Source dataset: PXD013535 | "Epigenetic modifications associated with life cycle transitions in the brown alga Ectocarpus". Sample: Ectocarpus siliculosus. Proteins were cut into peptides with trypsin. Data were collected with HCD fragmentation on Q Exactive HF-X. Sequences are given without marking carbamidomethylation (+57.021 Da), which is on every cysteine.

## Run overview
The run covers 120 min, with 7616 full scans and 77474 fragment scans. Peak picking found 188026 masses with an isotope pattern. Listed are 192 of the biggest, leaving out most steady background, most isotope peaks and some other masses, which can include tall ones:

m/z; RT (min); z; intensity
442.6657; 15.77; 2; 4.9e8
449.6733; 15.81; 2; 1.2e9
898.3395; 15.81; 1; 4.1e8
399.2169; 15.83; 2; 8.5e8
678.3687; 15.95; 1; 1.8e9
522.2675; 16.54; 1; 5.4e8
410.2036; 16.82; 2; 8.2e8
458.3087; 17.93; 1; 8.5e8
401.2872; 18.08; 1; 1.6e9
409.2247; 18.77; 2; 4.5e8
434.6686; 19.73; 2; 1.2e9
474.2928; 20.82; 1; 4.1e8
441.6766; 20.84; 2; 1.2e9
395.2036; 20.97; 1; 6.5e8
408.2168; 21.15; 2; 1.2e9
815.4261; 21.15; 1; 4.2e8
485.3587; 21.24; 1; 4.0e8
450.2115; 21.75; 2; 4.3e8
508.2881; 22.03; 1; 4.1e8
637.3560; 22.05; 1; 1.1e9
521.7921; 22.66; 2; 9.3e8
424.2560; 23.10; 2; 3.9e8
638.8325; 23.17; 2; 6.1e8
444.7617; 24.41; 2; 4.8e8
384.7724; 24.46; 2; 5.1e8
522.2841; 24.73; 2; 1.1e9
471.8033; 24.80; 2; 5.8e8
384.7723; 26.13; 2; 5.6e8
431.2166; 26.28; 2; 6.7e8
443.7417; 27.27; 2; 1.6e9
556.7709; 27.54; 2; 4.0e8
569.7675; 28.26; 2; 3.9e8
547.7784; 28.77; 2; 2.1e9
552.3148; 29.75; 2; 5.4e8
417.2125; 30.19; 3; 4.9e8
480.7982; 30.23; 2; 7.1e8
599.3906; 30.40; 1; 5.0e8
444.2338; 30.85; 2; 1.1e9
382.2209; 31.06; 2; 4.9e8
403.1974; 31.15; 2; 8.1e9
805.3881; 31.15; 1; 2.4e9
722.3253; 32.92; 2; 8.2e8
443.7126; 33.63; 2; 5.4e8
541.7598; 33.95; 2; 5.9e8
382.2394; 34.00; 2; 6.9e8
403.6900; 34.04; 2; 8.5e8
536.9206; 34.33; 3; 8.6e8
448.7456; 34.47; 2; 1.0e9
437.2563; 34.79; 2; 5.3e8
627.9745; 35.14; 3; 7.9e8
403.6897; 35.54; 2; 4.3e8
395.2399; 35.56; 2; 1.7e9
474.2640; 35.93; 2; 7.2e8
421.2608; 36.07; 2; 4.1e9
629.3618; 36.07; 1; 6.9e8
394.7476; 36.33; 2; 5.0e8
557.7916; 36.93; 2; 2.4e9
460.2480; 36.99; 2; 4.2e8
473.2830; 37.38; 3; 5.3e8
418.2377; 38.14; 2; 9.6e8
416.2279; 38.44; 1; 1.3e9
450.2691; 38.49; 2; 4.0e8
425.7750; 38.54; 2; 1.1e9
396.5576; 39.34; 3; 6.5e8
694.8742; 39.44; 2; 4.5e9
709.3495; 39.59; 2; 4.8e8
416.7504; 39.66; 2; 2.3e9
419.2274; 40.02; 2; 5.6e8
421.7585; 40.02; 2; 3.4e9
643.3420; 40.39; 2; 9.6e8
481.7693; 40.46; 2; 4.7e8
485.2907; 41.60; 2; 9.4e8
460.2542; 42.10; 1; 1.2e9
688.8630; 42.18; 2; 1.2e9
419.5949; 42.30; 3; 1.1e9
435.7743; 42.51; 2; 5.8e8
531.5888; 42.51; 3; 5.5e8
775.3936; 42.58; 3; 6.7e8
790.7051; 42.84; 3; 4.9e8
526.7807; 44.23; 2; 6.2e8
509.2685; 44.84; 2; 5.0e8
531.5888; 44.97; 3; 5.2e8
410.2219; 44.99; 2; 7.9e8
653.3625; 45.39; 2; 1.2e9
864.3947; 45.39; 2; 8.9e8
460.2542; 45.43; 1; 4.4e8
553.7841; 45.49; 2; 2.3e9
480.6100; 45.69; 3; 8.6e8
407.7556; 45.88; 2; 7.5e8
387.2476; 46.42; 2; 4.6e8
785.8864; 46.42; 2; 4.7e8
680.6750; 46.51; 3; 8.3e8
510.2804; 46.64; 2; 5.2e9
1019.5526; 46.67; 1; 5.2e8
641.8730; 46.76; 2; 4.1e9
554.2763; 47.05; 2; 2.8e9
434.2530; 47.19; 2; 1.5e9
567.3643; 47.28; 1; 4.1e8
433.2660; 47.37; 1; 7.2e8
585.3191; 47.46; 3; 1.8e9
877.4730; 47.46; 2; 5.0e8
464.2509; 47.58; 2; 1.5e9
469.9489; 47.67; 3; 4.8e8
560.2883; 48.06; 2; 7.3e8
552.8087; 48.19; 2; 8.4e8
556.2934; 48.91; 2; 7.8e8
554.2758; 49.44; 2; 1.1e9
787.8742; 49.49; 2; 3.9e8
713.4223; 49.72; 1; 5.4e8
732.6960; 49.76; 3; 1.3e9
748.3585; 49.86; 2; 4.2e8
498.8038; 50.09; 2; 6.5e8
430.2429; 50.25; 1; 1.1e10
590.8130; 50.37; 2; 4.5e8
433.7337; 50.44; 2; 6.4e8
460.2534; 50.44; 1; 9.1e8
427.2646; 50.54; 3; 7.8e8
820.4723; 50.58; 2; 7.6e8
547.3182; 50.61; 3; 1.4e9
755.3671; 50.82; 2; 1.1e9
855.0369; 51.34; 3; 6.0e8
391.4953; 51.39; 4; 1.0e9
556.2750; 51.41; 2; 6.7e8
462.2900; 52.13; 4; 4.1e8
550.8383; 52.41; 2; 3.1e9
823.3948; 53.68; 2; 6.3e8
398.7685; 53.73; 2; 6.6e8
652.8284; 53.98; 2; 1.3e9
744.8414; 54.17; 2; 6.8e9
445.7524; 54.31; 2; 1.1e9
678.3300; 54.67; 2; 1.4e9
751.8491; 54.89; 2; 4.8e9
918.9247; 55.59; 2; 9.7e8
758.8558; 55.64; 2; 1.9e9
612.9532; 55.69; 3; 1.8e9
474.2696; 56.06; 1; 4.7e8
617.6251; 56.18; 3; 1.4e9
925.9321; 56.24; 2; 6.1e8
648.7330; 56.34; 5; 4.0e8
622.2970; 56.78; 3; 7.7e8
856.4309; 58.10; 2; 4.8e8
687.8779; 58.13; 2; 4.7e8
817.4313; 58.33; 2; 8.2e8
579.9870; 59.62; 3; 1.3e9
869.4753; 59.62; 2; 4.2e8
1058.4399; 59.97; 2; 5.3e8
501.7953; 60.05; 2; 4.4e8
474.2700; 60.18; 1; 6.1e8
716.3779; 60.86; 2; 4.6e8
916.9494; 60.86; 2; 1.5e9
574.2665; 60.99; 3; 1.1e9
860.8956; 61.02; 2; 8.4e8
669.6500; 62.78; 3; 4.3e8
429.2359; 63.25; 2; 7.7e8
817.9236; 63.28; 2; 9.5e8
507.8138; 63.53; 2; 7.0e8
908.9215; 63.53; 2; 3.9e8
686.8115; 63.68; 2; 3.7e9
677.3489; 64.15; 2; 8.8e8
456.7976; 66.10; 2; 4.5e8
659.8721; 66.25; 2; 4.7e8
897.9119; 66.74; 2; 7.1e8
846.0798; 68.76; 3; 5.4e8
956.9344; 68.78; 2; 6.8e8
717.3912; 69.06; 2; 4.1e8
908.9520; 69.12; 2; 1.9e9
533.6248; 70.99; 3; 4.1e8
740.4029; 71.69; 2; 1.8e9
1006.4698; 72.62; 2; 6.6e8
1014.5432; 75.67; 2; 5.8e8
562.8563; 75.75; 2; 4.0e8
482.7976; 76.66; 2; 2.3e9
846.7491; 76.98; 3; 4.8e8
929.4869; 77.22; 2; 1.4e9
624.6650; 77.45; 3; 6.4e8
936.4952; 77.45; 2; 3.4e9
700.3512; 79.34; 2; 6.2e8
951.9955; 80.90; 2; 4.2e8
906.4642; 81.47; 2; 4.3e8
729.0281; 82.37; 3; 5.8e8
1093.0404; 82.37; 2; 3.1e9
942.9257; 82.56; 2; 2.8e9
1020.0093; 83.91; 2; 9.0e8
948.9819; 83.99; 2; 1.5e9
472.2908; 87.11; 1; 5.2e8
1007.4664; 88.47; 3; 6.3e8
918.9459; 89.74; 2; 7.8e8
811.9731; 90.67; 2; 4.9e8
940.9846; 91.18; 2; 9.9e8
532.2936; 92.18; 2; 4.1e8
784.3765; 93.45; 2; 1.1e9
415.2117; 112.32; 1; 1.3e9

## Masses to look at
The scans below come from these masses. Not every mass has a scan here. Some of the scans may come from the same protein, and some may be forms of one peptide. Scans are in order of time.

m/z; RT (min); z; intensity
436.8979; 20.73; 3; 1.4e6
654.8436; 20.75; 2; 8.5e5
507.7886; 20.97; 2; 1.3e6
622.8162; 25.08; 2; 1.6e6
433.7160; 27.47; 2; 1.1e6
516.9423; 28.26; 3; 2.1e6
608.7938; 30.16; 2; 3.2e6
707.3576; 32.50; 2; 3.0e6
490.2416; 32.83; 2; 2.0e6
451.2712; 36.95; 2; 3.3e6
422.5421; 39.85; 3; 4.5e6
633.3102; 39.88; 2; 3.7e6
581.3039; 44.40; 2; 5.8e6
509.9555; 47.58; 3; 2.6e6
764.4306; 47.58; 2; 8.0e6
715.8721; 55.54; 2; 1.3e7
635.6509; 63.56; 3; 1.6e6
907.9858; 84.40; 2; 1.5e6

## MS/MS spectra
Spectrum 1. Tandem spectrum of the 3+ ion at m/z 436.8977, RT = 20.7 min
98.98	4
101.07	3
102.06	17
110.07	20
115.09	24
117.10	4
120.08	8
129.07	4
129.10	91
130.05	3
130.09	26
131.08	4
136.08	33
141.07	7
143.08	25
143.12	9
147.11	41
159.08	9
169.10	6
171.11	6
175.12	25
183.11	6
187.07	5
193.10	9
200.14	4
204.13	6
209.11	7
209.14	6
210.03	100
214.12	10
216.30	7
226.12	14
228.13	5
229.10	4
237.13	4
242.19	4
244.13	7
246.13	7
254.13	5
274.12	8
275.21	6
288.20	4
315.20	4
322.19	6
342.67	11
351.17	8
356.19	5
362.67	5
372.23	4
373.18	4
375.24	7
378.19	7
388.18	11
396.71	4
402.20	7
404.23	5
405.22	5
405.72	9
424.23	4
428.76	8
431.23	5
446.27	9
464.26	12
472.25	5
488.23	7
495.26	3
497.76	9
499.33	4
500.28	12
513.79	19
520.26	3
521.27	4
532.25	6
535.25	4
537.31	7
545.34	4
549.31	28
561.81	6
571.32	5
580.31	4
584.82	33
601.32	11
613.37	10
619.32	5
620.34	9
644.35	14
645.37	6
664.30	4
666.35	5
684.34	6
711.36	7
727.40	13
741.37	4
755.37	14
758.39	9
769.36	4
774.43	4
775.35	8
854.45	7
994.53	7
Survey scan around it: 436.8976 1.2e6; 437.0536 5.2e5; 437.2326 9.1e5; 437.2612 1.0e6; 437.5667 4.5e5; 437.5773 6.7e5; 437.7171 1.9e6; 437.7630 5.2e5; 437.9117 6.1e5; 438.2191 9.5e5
Peptide: ADKGYEEQLKK
Match confidence: 99%
Not ruled out: n/a
Assigned peaks:
- y1, 147.11
- y2, 275.21
- y6, 774.43
- y8, 994.53
- y8(2+), 497.76
- y9(2+), 561.81
- y10(2+), 619.32
- b2, 187.07
- b5, 535.25
- b6, 664.30
- y1-18, 129.10
- y1-17, 130.09
- y4-17, 499.33
- a2, 159.08
- prec-17(3+), 431.23
- imm Q, 101.07
- imm E, 102.06
- imm Y, 136.08

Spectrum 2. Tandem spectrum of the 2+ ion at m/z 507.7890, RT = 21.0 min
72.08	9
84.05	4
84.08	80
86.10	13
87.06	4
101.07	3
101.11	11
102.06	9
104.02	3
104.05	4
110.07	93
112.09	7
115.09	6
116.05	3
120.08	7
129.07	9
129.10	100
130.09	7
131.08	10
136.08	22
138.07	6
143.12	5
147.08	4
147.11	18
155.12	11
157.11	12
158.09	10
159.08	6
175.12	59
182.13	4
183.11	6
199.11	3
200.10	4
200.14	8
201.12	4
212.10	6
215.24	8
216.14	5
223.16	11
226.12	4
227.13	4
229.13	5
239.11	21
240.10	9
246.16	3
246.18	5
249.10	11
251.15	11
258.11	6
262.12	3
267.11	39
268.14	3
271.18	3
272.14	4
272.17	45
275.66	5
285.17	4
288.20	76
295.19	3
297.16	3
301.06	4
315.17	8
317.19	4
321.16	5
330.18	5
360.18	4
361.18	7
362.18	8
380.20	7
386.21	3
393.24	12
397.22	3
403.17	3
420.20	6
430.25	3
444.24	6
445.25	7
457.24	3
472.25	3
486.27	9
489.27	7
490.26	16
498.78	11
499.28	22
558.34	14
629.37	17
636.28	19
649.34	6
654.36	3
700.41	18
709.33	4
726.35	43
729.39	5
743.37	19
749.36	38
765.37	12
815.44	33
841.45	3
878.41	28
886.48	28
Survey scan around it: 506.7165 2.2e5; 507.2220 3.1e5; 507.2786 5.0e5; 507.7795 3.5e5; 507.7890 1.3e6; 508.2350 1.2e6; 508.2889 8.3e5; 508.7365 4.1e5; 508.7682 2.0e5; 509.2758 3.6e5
Peptide: KADAALQAAR
Match confidence: 99%
Not ruled out: n/a
Assigned peaks:
- y1, 175.12
- y2, 246.16
- y3, 317.19
- y4, 445.25
- y5, 558.34
- y6, 629.37
- y7, 700.41
- y8, 815.44
- y9, 886.48
- b2, 200.14
- b3, 315.17
- b4, 386.21
- b5, 457.24
- y1-18, 157.11
- y1-17, 158.09
- y2-17, 229.13
- b2-18, 182.13
- b2-17, 183.11
- b3-18, 297.16
- a1, 101.11
- prec-17(2+), 499.28
- int(ADA), 258.11
- imm Q-17, 84.05
- imm K-17, 84.08
- imm L/I, 86.10
- imm Q, 101.07
- imm R-17, 112.09

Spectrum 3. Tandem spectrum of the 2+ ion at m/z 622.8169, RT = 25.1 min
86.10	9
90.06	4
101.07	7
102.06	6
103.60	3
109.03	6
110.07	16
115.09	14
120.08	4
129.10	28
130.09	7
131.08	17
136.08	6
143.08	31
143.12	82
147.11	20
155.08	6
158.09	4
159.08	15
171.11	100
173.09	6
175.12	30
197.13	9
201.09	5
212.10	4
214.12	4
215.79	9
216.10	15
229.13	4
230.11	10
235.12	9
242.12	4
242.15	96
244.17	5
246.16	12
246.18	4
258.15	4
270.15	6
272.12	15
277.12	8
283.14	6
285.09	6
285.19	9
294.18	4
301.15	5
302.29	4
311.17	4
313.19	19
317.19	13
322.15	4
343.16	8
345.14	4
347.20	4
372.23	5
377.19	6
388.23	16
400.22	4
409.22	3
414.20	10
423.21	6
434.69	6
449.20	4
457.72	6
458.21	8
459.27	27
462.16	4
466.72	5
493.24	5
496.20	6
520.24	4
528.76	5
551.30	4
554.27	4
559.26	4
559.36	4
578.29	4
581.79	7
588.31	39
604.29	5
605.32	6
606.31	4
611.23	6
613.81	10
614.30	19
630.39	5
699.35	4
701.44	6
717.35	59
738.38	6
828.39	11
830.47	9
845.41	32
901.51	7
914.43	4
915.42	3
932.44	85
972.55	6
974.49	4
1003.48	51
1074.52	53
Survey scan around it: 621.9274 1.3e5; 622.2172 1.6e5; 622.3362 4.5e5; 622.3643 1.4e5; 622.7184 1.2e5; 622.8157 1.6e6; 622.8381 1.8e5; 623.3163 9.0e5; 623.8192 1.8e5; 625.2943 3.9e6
Peptide: AVAASQEEAAAAR
Match confidence: 99%
Not ruled out: n/a
Assigned peaks:
- y1, 175.12
- y2, 246.16
- y3, 317.19
- y4, 388.23
- y5, 459.27
- y6, 588.31
- y7, 717.35
- y8, 845.41
- y8(2+), 423.21
- y9, 932.44
- y9(2+), 466.72
- y10, 1003.48
- y11, 1074.52
- b2, 171.11
- b3, 242.15
- b4, 313.19
- b5, 400.22
- y1-17, 158.09
- y2-17, 229.13
- y7-18, 699.35
- y8-17, 828.39
- y8-18(2+), 414.20
- y9-18, 914.43
- y9-17, 915.42
- y9-18(2+), 457.72
- y9-17(2+), 458.21
- y10-18(2+), 493.24
- y11-18(2+), 528.76
- y12-18(2+), 578.29
- a2, 143.12
- a4, 285.19
- prec-18(2+), 613.81
- prec-17(2+), 614.30
- int(AA-28), 115.09
- int(AS-28), 131.08
- int(AA), 143.08
- int(AS), 159.08
- int(EA-28), 173.09
- int(EA), 201.09
- int(AAS-18), 212.10
- int(AAA), 214.12
- int(SQ), 216.10
- int(AAS), 230.11
- int(EAA), 272.12
- int(EAAA), 343.16
- int(SQE), 345.14
- imm Q, 101.07
- imm E, 102.06

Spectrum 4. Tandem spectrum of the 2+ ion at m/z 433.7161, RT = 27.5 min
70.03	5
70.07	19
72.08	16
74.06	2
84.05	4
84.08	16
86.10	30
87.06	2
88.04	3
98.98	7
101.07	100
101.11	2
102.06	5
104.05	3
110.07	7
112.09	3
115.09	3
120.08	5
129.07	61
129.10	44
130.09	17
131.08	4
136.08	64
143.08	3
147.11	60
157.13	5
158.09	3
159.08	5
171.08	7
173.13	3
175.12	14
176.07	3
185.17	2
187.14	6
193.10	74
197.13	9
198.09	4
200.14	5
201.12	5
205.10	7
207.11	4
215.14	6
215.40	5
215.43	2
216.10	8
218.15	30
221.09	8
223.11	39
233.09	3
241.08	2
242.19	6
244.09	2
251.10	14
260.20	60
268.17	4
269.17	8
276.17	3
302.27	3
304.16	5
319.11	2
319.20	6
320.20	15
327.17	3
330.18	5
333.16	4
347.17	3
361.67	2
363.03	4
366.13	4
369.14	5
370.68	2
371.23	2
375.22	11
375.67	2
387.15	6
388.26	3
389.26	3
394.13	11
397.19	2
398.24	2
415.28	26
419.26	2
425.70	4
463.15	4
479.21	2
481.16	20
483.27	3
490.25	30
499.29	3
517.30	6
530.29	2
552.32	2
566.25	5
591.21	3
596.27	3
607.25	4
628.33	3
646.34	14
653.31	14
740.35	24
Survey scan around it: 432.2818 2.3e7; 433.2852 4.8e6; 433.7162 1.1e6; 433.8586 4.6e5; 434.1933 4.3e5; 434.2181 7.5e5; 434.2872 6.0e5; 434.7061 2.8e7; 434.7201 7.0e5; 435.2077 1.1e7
Peptide: GYEEQLK
Match confidence: 85%
Not ruled out: n/a
Assigned peaks:
- y1, 147.11
- y2, 260.20
- y3, 388.26
- y4, 517.30
- y5, 646.34
- b2, 221.09
- y1-18, 129.10
- y1-17, 130.09
- y2-18, 242.19
- y3-17, 371.23
- y4-18, 499.29
- y5-18, 628.33
- a2, 193.10
- int(EEQ-18), 369.14
- int(EEQ), 387.15
- imm E-18, 84.05
- imm K-17, 84.08
- imm L/I, 86.10
- imm Q, 101.07
- imm K, 101.11
- imm E, 102.06
- imm Y, 136.08

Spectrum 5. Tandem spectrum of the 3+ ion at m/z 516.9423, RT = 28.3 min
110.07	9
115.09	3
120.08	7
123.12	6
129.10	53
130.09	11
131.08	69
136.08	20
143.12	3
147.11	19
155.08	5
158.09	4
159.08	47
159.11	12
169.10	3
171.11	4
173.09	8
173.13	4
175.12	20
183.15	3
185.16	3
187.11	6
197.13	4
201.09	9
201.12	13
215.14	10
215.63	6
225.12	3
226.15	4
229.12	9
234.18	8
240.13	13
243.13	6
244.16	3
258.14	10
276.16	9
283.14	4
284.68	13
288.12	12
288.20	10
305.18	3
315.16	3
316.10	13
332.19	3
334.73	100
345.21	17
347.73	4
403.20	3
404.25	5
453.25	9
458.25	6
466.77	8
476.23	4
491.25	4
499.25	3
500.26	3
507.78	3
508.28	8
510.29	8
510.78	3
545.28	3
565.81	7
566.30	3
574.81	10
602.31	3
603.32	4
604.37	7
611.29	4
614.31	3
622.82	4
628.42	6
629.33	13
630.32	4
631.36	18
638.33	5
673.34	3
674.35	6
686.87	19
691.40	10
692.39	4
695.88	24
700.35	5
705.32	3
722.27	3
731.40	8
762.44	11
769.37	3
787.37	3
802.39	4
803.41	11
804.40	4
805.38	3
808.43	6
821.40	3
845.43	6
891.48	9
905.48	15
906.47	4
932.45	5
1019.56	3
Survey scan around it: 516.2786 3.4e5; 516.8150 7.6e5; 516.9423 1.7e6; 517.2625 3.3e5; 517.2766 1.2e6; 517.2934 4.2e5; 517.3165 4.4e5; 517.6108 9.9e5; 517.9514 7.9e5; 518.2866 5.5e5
Peptide: SAELEKEASSLKEK
Match confidence: 99%
Not ruled out: n/a
Assigned peaks:
- y1, 147.11
- y2, 276.16
- y3, 404.25
- y5, 604.37
- y6, 691.40
- y7, 762.44
- y8, 891.48
- y9(2+), 510.29
- y10(2+), 574.81
- y11(2+), 631.36
- y12(2+), 695.88
- y13(2+), 731.40
- b2, 159.08
- b3, 288.12
- y1-18, 129.10
- y1-17, 130.09
- y2-18, 258.14
- y10-18(2+), 565.81
- y10-17(2+), 566.30
- y12-18(2+), 686.87
- b7-18, 769.37
- a2, 131.08

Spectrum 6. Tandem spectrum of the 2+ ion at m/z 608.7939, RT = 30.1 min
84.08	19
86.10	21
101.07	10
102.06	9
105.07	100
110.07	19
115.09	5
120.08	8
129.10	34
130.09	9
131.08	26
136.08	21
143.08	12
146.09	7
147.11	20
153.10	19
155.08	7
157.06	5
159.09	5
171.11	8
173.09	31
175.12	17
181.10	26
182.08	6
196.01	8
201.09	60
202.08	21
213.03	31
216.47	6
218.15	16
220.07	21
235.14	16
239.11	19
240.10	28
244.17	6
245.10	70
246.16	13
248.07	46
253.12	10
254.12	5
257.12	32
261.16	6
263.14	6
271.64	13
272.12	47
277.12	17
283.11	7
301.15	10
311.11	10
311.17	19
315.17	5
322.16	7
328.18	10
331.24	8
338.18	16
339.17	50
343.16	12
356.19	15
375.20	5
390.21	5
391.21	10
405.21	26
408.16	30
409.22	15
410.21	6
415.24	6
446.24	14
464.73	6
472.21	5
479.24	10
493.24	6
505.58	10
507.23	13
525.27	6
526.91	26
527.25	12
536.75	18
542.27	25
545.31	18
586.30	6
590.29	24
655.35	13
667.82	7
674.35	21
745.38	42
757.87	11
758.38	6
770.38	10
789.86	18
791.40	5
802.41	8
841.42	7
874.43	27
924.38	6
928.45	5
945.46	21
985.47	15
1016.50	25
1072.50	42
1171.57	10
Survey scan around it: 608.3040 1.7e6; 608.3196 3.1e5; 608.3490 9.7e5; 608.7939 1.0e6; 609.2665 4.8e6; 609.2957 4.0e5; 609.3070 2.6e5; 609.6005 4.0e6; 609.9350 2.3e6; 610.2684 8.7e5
Peptide: AEAAEAEVAEAR
Match confidence: 99%
Not ruled out: n/a
Assigned peaks:
- y1, 175.12
- y2, 246.16
- y3, 375.20
- y4, 446.24
- y5, 545.31
- y6, 674.35
- y7, 745.38
- y8, 874.43
- y9, 945.46
- y10, 1016.50
- b2, 201.09
- b3, 272.12
- b4, 343.16
- b5, 472.21
- b3-18, 254.12
- a2, 173.09
- imm E, 102.06
Probable second peptide in the scan: SCPM(+15.99)YVSGSADLHGSNK [z=3] - y1 147.11, b2 248.07, y4 405.21, y5 542.27, y6 655.35, y7 770.38, y8 841.42, y9 928.45, y10 985.47, y11 1072.50, y12 1171.57

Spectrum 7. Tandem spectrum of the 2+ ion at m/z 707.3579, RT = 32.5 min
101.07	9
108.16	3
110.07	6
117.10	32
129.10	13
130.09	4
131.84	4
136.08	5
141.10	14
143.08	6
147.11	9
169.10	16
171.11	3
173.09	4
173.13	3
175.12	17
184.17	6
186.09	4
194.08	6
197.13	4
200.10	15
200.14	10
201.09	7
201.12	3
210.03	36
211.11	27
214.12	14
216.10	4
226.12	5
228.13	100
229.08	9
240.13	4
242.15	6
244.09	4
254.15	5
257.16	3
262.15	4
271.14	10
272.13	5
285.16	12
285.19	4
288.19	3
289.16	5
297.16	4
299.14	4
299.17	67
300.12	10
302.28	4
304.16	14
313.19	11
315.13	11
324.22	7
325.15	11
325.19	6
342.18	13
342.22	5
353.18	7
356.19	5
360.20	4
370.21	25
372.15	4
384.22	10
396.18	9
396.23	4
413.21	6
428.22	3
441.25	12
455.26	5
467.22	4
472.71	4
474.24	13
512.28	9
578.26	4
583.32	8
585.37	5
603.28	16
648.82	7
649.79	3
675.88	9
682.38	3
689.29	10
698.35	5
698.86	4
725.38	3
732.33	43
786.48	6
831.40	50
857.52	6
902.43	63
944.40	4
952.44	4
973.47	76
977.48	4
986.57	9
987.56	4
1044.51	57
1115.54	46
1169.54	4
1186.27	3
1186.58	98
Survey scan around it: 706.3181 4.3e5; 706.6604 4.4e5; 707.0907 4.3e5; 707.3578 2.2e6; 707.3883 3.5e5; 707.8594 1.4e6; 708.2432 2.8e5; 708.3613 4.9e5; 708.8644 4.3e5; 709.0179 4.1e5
Peptide: VQAAAAAVEENANR
Match confidence: 99%
Not ruled out: n/a
Assigned peaks:
- y1, 175.12
- y2, 289.16
- y3, 360.20
- y4, 474.24
- y5, 603.28
- y6, 732.33
- y7, 831.40
- y8, 902.43
- y9, 973.47
- y10, 1044.51
- y11, 1115.54
- y12, 1186.58
- b2, 228.13
- b3, 299.17
- b4, 370.21
- b5, 441.25
- b6, 512.28
- b7, 583.32
- b8, 682.38
- y13-18(2+), 648.82
- b2-17, 211.11
- b4-17, 353.18
- a2, 200.14
- a4, 342.22
- prec-18(2+), 698.35
- int(AA), 143.08
- int(AV), 171.11
- int(NA), 186.09
- int(QA), 200.10
- int(AAA), 214.12
- int(EN-28), 216.10
- int(AAV), 242.15
- int(EN), 244.09
- int(QAA), 271.14
- int(AAAA), 285.16
- int(AAAV), 313.19
- int(ENA), 315.13
- int(QAAA), 342.18
- imm Q, 101.07

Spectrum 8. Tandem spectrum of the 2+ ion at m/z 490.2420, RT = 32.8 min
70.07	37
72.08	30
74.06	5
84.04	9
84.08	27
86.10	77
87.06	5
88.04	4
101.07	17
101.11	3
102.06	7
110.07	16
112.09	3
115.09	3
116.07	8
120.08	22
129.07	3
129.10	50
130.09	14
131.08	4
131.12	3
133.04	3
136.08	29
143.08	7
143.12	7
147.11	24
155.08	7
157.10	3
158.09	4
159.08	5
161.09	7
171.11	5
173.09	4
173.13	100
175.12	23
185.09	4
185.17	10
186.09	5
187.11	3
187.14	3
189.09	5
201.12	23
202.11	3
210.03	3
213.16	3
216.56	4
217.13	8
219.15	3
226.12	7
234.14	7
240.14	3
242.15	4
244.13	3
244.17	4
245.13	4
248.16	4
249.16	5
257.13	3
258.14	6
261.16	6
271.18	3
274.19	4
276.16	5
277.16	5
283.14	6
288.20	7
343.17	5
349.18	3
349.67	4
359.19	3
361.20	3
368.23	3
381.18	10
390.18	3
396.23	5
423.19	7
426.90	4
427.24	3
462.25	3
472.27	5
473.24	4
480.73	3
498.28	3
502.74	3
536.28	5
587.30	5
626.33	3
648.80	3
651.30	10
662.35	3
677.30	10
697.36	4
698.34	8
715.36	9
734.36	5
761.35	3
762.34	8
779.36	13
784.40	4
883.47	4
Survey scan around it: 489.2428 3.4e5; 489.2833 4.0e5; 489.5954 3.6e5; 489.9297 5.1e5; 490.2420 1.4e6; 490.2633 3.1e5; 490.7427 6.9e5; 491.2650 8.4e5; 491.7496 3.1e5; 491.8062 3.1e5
Peptide: SLQDLM(+15.99)EK
Match confidence: 99%
Not ruled out: n/a
Assigned peaks:
- y1, 147.11
- y2, 276.16
- y3, 423.19
- y4, 536.28
- y5, 651.30
- y6, 779.36
- y6(2+), 390.18
- b2, 201.12
- y1-18, 129.10
- y1-17, 130.09
- y2-18, 258.14
- y3-64, 359.19
- y5-64, 587.30
- y6-64, 715.36
- y6-18, 761.35
- y6-17, 762.34
- y6-18(2+), 381.18
- a2, 173.13
- imm E-18, 84.04
- imm K-17, 84.08
- imm L/I, 86.10
- imm D, 88.04
- imm Q, 101.07
- imm K, 101.11
- imm E, 102.06

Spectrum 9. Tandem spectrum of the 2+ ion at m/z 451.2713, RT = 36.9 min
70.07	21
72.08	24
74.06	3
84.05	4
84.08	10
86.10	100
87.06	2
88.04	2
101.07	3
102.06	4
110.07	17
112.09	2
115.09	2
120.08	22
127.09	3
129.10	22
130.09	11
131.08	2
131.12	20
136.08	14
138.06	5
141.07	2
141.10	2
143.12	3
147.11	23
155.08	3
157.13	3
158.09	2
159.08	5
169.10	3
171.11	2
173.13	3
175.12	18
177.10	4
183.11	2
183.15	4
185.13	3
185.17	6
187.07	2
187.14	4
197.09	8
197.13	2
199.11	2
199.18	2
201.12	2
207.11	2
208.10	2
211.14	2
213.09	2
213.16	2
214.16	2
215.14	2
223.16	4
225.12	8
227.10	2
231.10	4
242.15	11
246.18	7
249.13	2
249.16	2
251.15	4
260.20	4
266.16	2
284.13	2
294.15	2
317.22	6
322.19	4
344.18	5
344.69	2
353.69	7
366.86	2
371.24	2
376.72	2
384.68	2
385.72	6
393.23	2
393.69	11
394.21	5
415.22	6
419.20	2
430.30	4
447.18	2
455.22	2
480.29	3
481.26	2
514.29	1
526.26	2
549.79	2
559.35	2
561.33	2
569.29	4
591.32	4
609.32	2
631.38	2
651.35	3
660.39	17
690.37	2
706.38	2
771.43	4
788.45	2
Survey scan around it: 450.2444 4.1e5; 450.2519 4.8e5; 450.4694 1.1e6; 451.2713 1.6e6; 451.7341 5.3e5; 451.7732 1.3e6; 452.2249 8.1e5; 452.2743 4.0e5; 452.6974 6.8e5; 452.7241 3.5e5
Peptide: LQTELAVK
Match confidence: 99%
Not ruled out: n/a
Assigned peaks:
- y1, 147.11
- y2, 246.18
- y3, 317.22
- y4, 430.30
- y5, 559.35
- y6, 660.39
- y7, 788.45
- b2, 242.15
- y1-18, 129.10
- y1-17, 130.09
- y6-17(2+), 322.19
- y7-17, 771.43
- y7-18(2+), 385.72
- b2-17, 225.12
- a2, 214.16
- int(TEL), 344.18
- int(TELA), 415.22
- imm V, 72.08
- imm T, 74.06
- imm E-18, 84.05
- imm K-17, 84.08
- imm L/I, 86.10
- imm Q, 101.07
- imm E, 102.06

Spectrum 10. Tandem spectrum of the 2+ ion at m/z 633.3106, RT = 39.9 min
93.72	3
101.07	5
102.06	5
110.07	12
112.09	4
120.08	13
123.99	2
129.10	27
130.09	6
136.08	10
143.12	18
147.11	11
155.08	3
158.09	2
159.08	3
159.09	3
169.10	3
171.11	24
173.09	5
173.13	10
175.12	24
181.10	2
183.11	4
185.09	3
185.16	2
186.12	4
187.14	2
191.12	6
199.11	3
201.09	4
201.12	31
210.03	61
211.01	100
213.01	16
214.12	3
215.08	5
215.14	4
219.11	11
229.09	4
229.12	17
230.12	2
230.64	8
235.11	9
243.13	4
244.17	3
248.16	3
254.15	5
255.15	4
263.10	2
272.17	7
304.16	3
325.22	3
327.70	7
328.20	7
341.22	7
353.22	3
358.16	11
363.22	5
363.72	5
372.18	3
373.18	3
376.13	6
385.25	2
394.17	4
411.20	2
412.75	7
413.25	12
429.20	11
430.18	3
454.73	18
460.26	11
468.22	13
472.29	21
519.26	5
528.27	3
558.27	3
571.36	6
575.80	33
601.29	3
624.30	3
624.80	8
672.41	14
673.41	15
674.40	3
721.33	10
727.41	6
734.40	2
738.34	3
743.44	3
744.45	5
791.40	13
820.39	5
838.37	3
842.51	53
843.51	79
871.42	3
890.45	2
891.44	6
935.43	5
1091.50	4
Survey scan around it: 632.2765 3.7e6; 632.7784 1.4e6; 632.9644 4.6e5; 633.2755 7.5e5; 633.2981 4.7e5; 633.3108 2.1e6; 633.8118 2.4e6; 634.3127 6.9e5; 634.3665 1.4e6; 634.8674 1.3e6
Peptide: DLEAVYDRER
Match confidence: 99%
Not ruled out: n/a
Assigned peaks:
- y1, 175.12
- y2, 304.16
- y3, 460.26
- y7(2+), 454.73
- y8(2+), 519.26
- y9(2+), 575.80
- b2, 229.12
- b3, 358.16
- b4, 429.20
- b5, 528.27
- b9, 1091.50
- y1-17, 158.09
- y4-17, 558.27
- y5-17, 721.33
- y6-17, 820.39
- y7-18, 890.45
- y7-17, 891.44
- a2, 201.12
- prec-18(2+), 624.30
- prec-17(2+), 624.80
- imm E, 102.06
- imm R-17, 112.09
- imm Y, 136.08

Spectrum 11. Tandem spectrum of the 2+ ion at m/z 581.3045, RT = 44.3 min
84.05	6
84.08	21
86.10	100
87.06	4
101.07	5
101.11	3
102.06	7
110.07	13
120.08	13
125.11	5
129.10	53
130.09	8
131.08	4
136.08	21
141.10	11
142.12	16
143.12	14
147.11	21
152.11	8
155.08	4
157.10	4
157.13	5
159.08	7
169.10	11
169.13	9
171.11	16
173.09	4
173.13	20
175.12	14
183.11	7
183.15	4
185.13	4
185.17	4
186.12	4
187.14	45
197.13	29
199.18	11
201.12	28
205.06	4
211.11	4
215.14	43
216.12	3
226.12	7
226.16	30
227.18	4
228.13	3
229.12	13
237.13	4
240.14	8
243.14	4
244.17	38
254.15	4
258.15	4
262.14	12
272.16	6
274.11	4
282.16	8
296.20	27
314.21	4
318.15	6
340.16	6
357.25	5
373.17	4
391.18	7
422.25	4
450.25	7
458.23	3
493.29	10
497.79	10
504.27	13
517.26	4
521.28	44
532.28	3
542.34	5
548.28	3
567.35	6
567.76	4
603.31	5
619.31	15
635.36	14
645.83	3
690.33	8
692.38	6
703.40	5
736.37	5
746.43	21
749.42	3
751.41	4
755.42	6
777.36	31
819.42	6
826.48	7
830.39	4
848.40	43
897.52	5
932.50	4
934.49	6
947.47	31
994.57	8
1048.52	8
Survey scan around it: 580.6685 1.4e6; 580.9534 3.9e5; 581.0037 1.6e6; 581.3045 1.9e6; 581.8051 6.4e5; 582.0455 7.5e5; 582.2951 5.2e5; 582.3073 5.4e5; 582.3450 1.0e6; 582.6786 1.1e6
Peptide: LTVASADLEDK
Match confidence: 99%
Not ruled out: n/a
Assigned peaks:
- y1, 147.11
- y2, 262.14
- y3, 391.18
- y4, 504.27
- y6, 690.33
- y7, 777.36
- y8, 848.40
- y9, 947.47
- y10, 1048.52
- b2, 215.14
- b3, 314.21
- y1-18, 129.10
- y1-17, 130.09
- y3-18, 373.17
- y8-18, 830.39
- b2-18, 197.13
- b3-18, 296.20
- a2, 187.14
- int(VAS-18), 240.14
- int(TVA-18), 254.15
- int(VAS), 258.15
- int(TVA), 272.16
- int(SAD), 274.11
- imm E-18, 84.05
- imm K-17, 84.08
- imm L/I, 86.10
- imm K, 101.11
- imm E, 102.06

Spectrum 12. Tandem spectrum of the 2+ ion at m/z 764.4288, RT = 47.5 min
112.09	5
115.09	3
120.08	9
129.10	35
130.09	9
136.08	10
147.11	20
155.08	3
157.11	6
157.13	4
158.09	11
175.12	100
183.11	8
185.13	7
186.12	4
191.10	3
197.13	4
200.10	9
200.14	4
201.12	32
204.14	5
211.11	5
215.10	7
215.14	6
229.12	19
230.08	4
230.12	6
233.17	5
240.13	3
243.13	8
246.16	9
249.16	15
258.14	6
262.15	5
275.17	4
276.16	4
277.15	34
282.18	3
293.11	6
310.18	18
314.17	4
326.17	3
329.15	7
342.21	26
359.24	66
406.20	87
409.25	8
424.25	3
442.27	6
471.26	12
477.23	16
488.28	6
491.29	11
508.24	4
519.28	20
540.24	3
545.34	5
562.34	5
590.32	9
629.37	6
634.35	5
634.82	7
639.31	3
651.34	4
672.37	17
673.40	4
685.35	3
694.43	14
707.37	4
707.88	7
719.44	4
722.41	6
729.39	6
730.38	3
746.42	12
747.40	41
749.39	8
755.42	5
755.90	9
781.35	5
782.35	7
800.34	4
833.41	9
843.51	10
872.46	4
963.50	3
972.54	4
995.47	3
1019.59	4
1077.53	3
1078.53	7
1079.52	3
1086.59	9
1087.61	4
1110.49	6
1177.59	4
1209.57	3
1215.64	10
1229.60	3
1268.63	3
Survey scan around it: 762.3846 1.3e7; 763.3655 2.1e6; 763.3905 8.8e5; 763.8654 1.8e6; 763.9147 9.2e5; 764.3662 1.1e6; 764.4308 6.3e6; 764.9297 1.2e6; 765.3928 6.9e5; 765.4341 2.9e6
Peptide: LAKENEGLQGLISR
Match confidence: 99%
Not ruled out: n/a
Assigned peaks:
- y1, 175.12
- y2, 262.15
- y5, 545.34
- y6, 673.40
- y8, 843.51
- y9, 972.54
- y10, 1086.59
- y11, 1215.64
- y12(2+), 672.37
- y13(2+), 707.88
- b2, 185.13
- b4, 442.27
- b6, 685.35
- y1-18, 157.11
- y1-17, 158.09
- b4-18, 424.25
- a2, 157.13
- prec-18(2+), 755.42
- prec-17(2+), 755.90
- imm R-17, 112.09

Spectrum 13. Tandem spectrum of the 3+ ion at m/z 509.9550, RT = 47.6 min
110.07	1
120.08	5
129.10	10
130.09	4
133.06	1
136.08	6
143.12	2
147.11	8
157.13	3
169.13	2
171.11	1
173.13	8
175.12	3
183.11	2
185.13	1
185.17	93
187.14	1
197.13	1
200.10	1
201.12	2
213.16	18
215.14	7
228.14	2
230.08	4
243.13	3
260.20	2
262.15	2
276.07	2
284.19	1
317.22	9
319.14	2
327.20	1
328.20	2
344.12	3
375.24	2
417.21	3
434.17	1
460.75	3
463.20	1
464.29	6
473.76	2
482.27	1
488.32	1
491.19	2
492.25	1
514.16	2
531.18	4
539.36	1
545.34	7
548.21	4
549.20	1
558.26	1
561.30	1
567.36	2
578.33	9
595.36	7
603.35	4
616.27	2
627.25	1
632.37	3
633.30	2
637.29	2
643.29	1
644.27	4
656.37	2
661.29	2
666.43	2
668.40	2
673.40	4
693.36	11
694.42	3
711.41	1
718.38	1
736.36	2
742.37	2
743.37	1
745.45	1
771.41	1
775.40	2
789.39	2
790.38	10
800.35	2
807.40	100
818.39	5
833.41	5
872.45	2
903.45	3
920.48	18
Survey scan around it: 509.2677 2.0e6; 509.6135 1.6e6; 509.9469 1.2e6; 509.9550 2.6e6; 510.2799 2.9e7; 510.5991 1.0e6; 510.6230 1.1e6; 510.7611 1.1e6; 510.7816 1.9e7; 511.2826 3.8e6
Same neutral mass as scan 12, in a different charge state and at about the same time. The peaks in common include that scan's b2, y1, y2, y5 and y6.
Peptide: LAKENEGLQGLISR
Match confidence: 90%
Not ruled out: n/a
Assigned peaks:
- y1, 175.12
- y2, 262.15
- y3, 375.24
- y4, 488.32
- y5, 545.34
- y6, 673.40
- b2, 185.13
- b7, 742.37
- y6-17, 656.37
- y6-18(2+), 328.20
- a2, 157.13
Probable second peptide in the scan: VINDNFGIK [z=2] - y1 147.11, b2 213.16, y2 260.20, y3 317.22, b3 327.20, y4 464.29, y5 578.33, y6 693.36, y7 807.40, y8 920.48

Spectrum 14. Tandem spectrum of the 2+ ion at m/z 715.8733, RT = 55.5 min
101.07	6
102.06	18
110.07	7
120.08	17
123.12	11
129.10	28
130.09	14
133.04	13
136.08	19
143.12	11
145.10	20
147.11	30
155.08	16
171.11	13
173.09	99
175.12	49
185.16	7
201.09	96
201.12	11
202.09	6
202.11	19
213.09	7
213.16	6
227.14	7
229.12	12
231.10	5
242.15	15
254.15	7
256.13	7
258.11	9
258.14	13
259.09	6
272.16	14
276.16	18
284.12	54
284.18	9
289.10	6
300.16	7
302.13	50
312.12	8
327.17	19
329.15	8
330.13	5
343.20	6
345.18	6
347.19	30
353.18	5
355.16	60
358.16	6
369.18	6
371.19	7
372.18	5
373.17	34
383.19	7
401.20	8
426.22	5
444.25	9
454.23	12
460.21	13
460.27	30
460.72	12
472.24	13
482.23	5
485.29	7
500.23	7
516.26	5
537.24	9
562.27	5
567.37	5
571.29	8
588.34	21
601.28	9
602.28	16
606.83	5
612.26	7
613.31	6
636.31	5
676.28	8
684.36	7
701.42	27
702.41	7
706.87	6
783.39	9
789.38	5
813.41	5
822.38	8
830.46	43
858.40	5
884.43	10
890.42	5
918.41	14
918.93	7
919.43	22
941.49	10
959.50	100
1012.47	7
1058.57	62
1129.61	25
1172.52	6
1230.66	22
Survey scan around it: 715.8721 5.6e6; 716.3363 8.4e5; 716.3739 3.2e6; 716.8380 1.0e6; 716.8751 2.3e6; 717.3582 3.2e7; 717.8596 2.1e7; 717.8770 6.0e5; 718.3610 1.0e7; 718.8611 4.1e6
Peptide: AETAVEELQLAEK
Match confidence: 99%
Not ruled out: n/a
Assigned peaks:
- y1, 147.11
- y2, 276.16
- y3, 347.19
- y5, 588.34
- y6, 701.42
- y7, 830.46
- y8, 959.50
- y9, 1058.57
- y10, 1129.61
- y11, 1230.66
- b2, 201.09
- b3, 302.13
- b4, 373.17
- b5, 472.24
- b6, 601.28
- y1-18, 129.10
- y1-17, 130.09
- y2-18, 258.14
- y8-18, 941.49
- y11-18(2+), 606.83
- b3-18, 284.12
- b4-18, 355.16
- b5-18, 454.23
- a2, 173.09
- a4, 345.18
- a5, 444.25
- prec-18(2+), 706.87
- int(AV-28), 143.12
- int(AV), 171.11
- int(ET-18), 213.09
- int(VE), 229.12
- int(ET), 231.10
- int(LQ), 242.15
- int(TAV-18), 254.15
- int(EE), 259.09
- int(TAV), 272.16
- int(AVE), 300.16
- int(ELQ-18), 353.18
- int(VEE), 358.16
- int(ELQ), 371.19
- int(EEL), 372.18
- int(ETAV), 401.20
- int(EELQ), 500.23
- imm Q, 101.07
- imm E, 102.06
- b2 13C, 202.09

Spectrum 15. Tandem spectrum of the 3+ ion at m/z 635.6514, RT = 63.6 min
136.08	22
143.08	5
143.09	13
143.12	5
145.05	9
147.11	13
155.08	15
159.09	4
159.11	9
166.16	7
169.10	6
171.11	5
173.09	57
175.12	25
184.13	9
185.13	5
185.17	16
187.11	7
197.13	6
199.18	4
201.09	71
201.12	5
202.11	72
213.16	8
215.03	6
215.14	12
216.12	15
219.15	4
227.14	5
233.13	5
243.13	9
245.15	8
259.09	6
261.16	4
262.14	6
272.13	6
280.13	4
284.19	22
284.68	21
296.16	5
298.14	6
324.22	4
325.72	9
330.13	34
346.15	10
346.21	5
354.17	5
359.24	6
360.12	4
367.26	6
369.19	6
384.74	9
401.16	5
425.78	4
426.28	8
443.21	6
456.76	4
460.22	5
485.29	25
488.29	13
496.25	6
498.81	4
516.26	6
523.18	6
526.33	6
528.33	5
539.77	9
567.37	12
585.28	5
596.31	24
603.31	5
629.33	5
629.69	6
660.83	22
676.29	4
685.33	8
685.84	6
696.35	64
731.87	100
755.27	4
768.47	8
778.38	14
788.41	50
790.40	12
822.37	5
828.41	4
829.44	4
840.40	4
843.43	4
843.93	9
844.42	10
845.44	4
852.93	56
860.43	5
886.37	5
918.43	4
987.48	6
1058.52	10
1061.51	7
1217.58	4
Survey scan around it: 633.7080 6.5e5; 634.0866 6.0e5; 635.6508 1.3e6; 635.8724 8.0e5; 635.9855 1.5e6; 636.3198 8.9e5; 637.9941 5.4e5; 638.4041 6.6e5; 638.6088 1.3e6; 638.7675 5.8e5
Peptide: AEELAAELSMTRDELAR
Match confidence: 99%
Not ruled out: n/a
Assigned peaks:
- y1, 175.12
- y3, 359.24
- y4, 488.29
- y5, 603.31
- y8(2+), 496.25
- y9(2+), 539.77
- y10(2+), 596.31
- y11(2+), 660.83
- y12(2+), 696.35
- y13(2+), 731.87
- y14(2+), 788.41
- y15(2+), 852.93
- b2, 201.09
- b3, 330.13
- b4, 443.21
- y7-17, 843.43
- y9-17, 1061.51
- y15-18(2+), 843.93
- y15-17(2+), 844.42
- a2, 173.09
- int(AA), 143.08
- int(LA), 185.13
- int(LS), 201.12
- int(EL-28), 215.14
- int(EL), 243.13
- int(EE), 259.09
- int(AAE), 272.13

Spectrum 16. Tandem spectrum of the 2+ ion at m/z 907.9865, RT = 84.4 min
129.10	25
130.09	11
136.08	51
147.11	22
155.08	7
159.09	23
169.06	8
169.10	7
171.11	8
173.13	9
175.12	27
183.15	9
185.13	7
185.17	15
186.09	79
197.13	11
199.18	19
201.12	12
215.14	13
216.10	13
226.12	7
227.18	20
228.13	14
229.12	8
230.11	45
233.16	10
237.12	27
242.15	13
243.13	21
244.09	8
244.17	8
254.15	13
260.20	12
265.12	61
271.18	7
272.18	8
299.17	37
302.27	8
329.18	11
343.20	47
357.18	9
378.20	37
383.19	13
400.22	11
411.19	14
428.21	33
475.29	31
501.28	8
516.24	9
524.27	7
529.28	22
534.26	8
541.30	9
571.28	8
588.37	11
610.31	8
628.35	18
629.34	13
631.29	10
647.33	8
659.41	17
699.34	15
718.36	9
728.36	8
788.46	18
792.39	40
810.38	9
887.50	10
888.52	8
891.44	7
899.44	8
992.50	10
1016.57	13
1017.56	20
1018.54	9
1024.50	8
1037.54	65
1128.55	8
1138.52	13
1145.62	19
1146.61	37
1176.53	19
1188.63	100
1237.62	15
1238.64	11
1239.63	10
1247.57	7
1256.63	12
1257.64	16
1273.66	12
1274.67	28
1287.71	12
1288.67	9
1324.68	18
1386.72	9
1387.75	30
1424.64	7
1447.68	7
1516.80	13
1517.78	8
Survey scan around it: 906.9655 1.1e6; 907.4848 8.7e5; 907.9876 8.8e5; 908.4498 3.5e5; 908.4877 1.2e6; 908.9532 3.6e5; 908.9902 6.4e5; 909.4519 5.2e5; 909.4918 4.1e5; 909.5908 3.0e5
Peptide: ANLELQEEVEALSQLK via the M+1 peak
Match confidence: 98%
Not ruled out: n/a
Assigned peaks:
- y1, 147.11
- y2, 260.20
- y4, 475.29
- y5, 588.37
- y6, 659.41
- y7, 788.46
- y8, 887.50
- y9, 1016.57
- y10, 1145.62
- y11, 1273.66
- y12, 1386.72
- b2, 186.09
- b3, 299.17
- b4, 428.21
- b5, 541.30
- y1-18, 129.10
- y1-17, 130.09
- y11-17, 1256.63
- b2-17, 169.06
- b4-17, 411.19
- b5-17, 524.27
- b10-17, 1138.52
- a3, 271.18
- a4, 400.22
- int(LSQ), 329.18
- int(NLE), 357.18
- y11-17 13C, 1257.64
- y11 13C, 1274.67

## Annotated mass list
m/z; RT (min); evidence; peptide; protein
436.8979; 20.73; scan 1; ADKGYEEQLKK; Uncharacterized protein (D8LH17)
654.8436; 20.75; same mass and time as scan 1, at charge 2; ADKGYEEQLKK; Uncharacterized protein (D8LH17)
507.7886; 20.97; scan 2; KADAALQAAR; Uncharacterized protein (D8LH17)
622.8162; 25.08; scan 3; AVAASQEEAAAAR; Uncharacterized protein (D8LH17)
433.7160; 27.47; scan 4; GYEEQLK; Uncharacterized protein (D8LH17)
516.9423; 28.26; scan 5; SAELEKEASSLKEK; Uncharacterized protein (D8LH17)
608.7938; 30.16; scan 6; AEAAEAEVAEAR; Uncharacterized protein (D8LH17)
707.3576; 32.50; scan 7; VQAAAAAVEENANR; Uncharacterized protein (D8LH17)
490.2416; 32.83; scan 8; SLQDLM(+15.99)EK; Uncharacterized protein (D8LH17)
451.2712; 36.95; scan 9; LQTELAVK; Uncharacterized protein (D8LH17)
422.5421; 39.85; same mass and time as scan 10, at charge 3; DLEAVYDRER; Uncharacterized protein (D8LH17)
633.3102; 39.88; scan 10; DLEAVYDRER; Uncharacterized protein (D8LH17)
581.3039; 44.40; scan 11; LTVASADLEDK; Uncharacterized protein (D8LH17)
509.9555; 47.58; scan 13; LAKENEGLQGLISR; Uncharacterized protein (D8LH17)
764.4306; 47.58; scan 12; LAKENEGLQGLISR; Uncharacterized protein (D8LH17)
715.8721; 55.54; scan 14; AETAVEELQLAEK; Uncharacterized protein (D8LH17)
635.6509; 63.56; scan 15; AEELAAELSMTRDELAR; Uncharacterized protein (D8LH17)
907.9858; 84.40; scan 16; ANLELQEEVEALSQLK via the M+1 peak; Uncharacterized protein (D8LH17)

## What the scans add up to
- Scans 1, 2, 3, 4, 5, 6, 7, 8, 9, 10, 11, 12, 13, 14, 15 and 16: 15 peptides of Uncharacterized protein (Esi_0186_0017, D8LH17). These scans cover residues 28-40, 119-130, 142-155, 164-171, 202-209, 217-232, 252-265, 377-390, 402-412, 418-427, 444-460 and 468-500 of its 668 residues.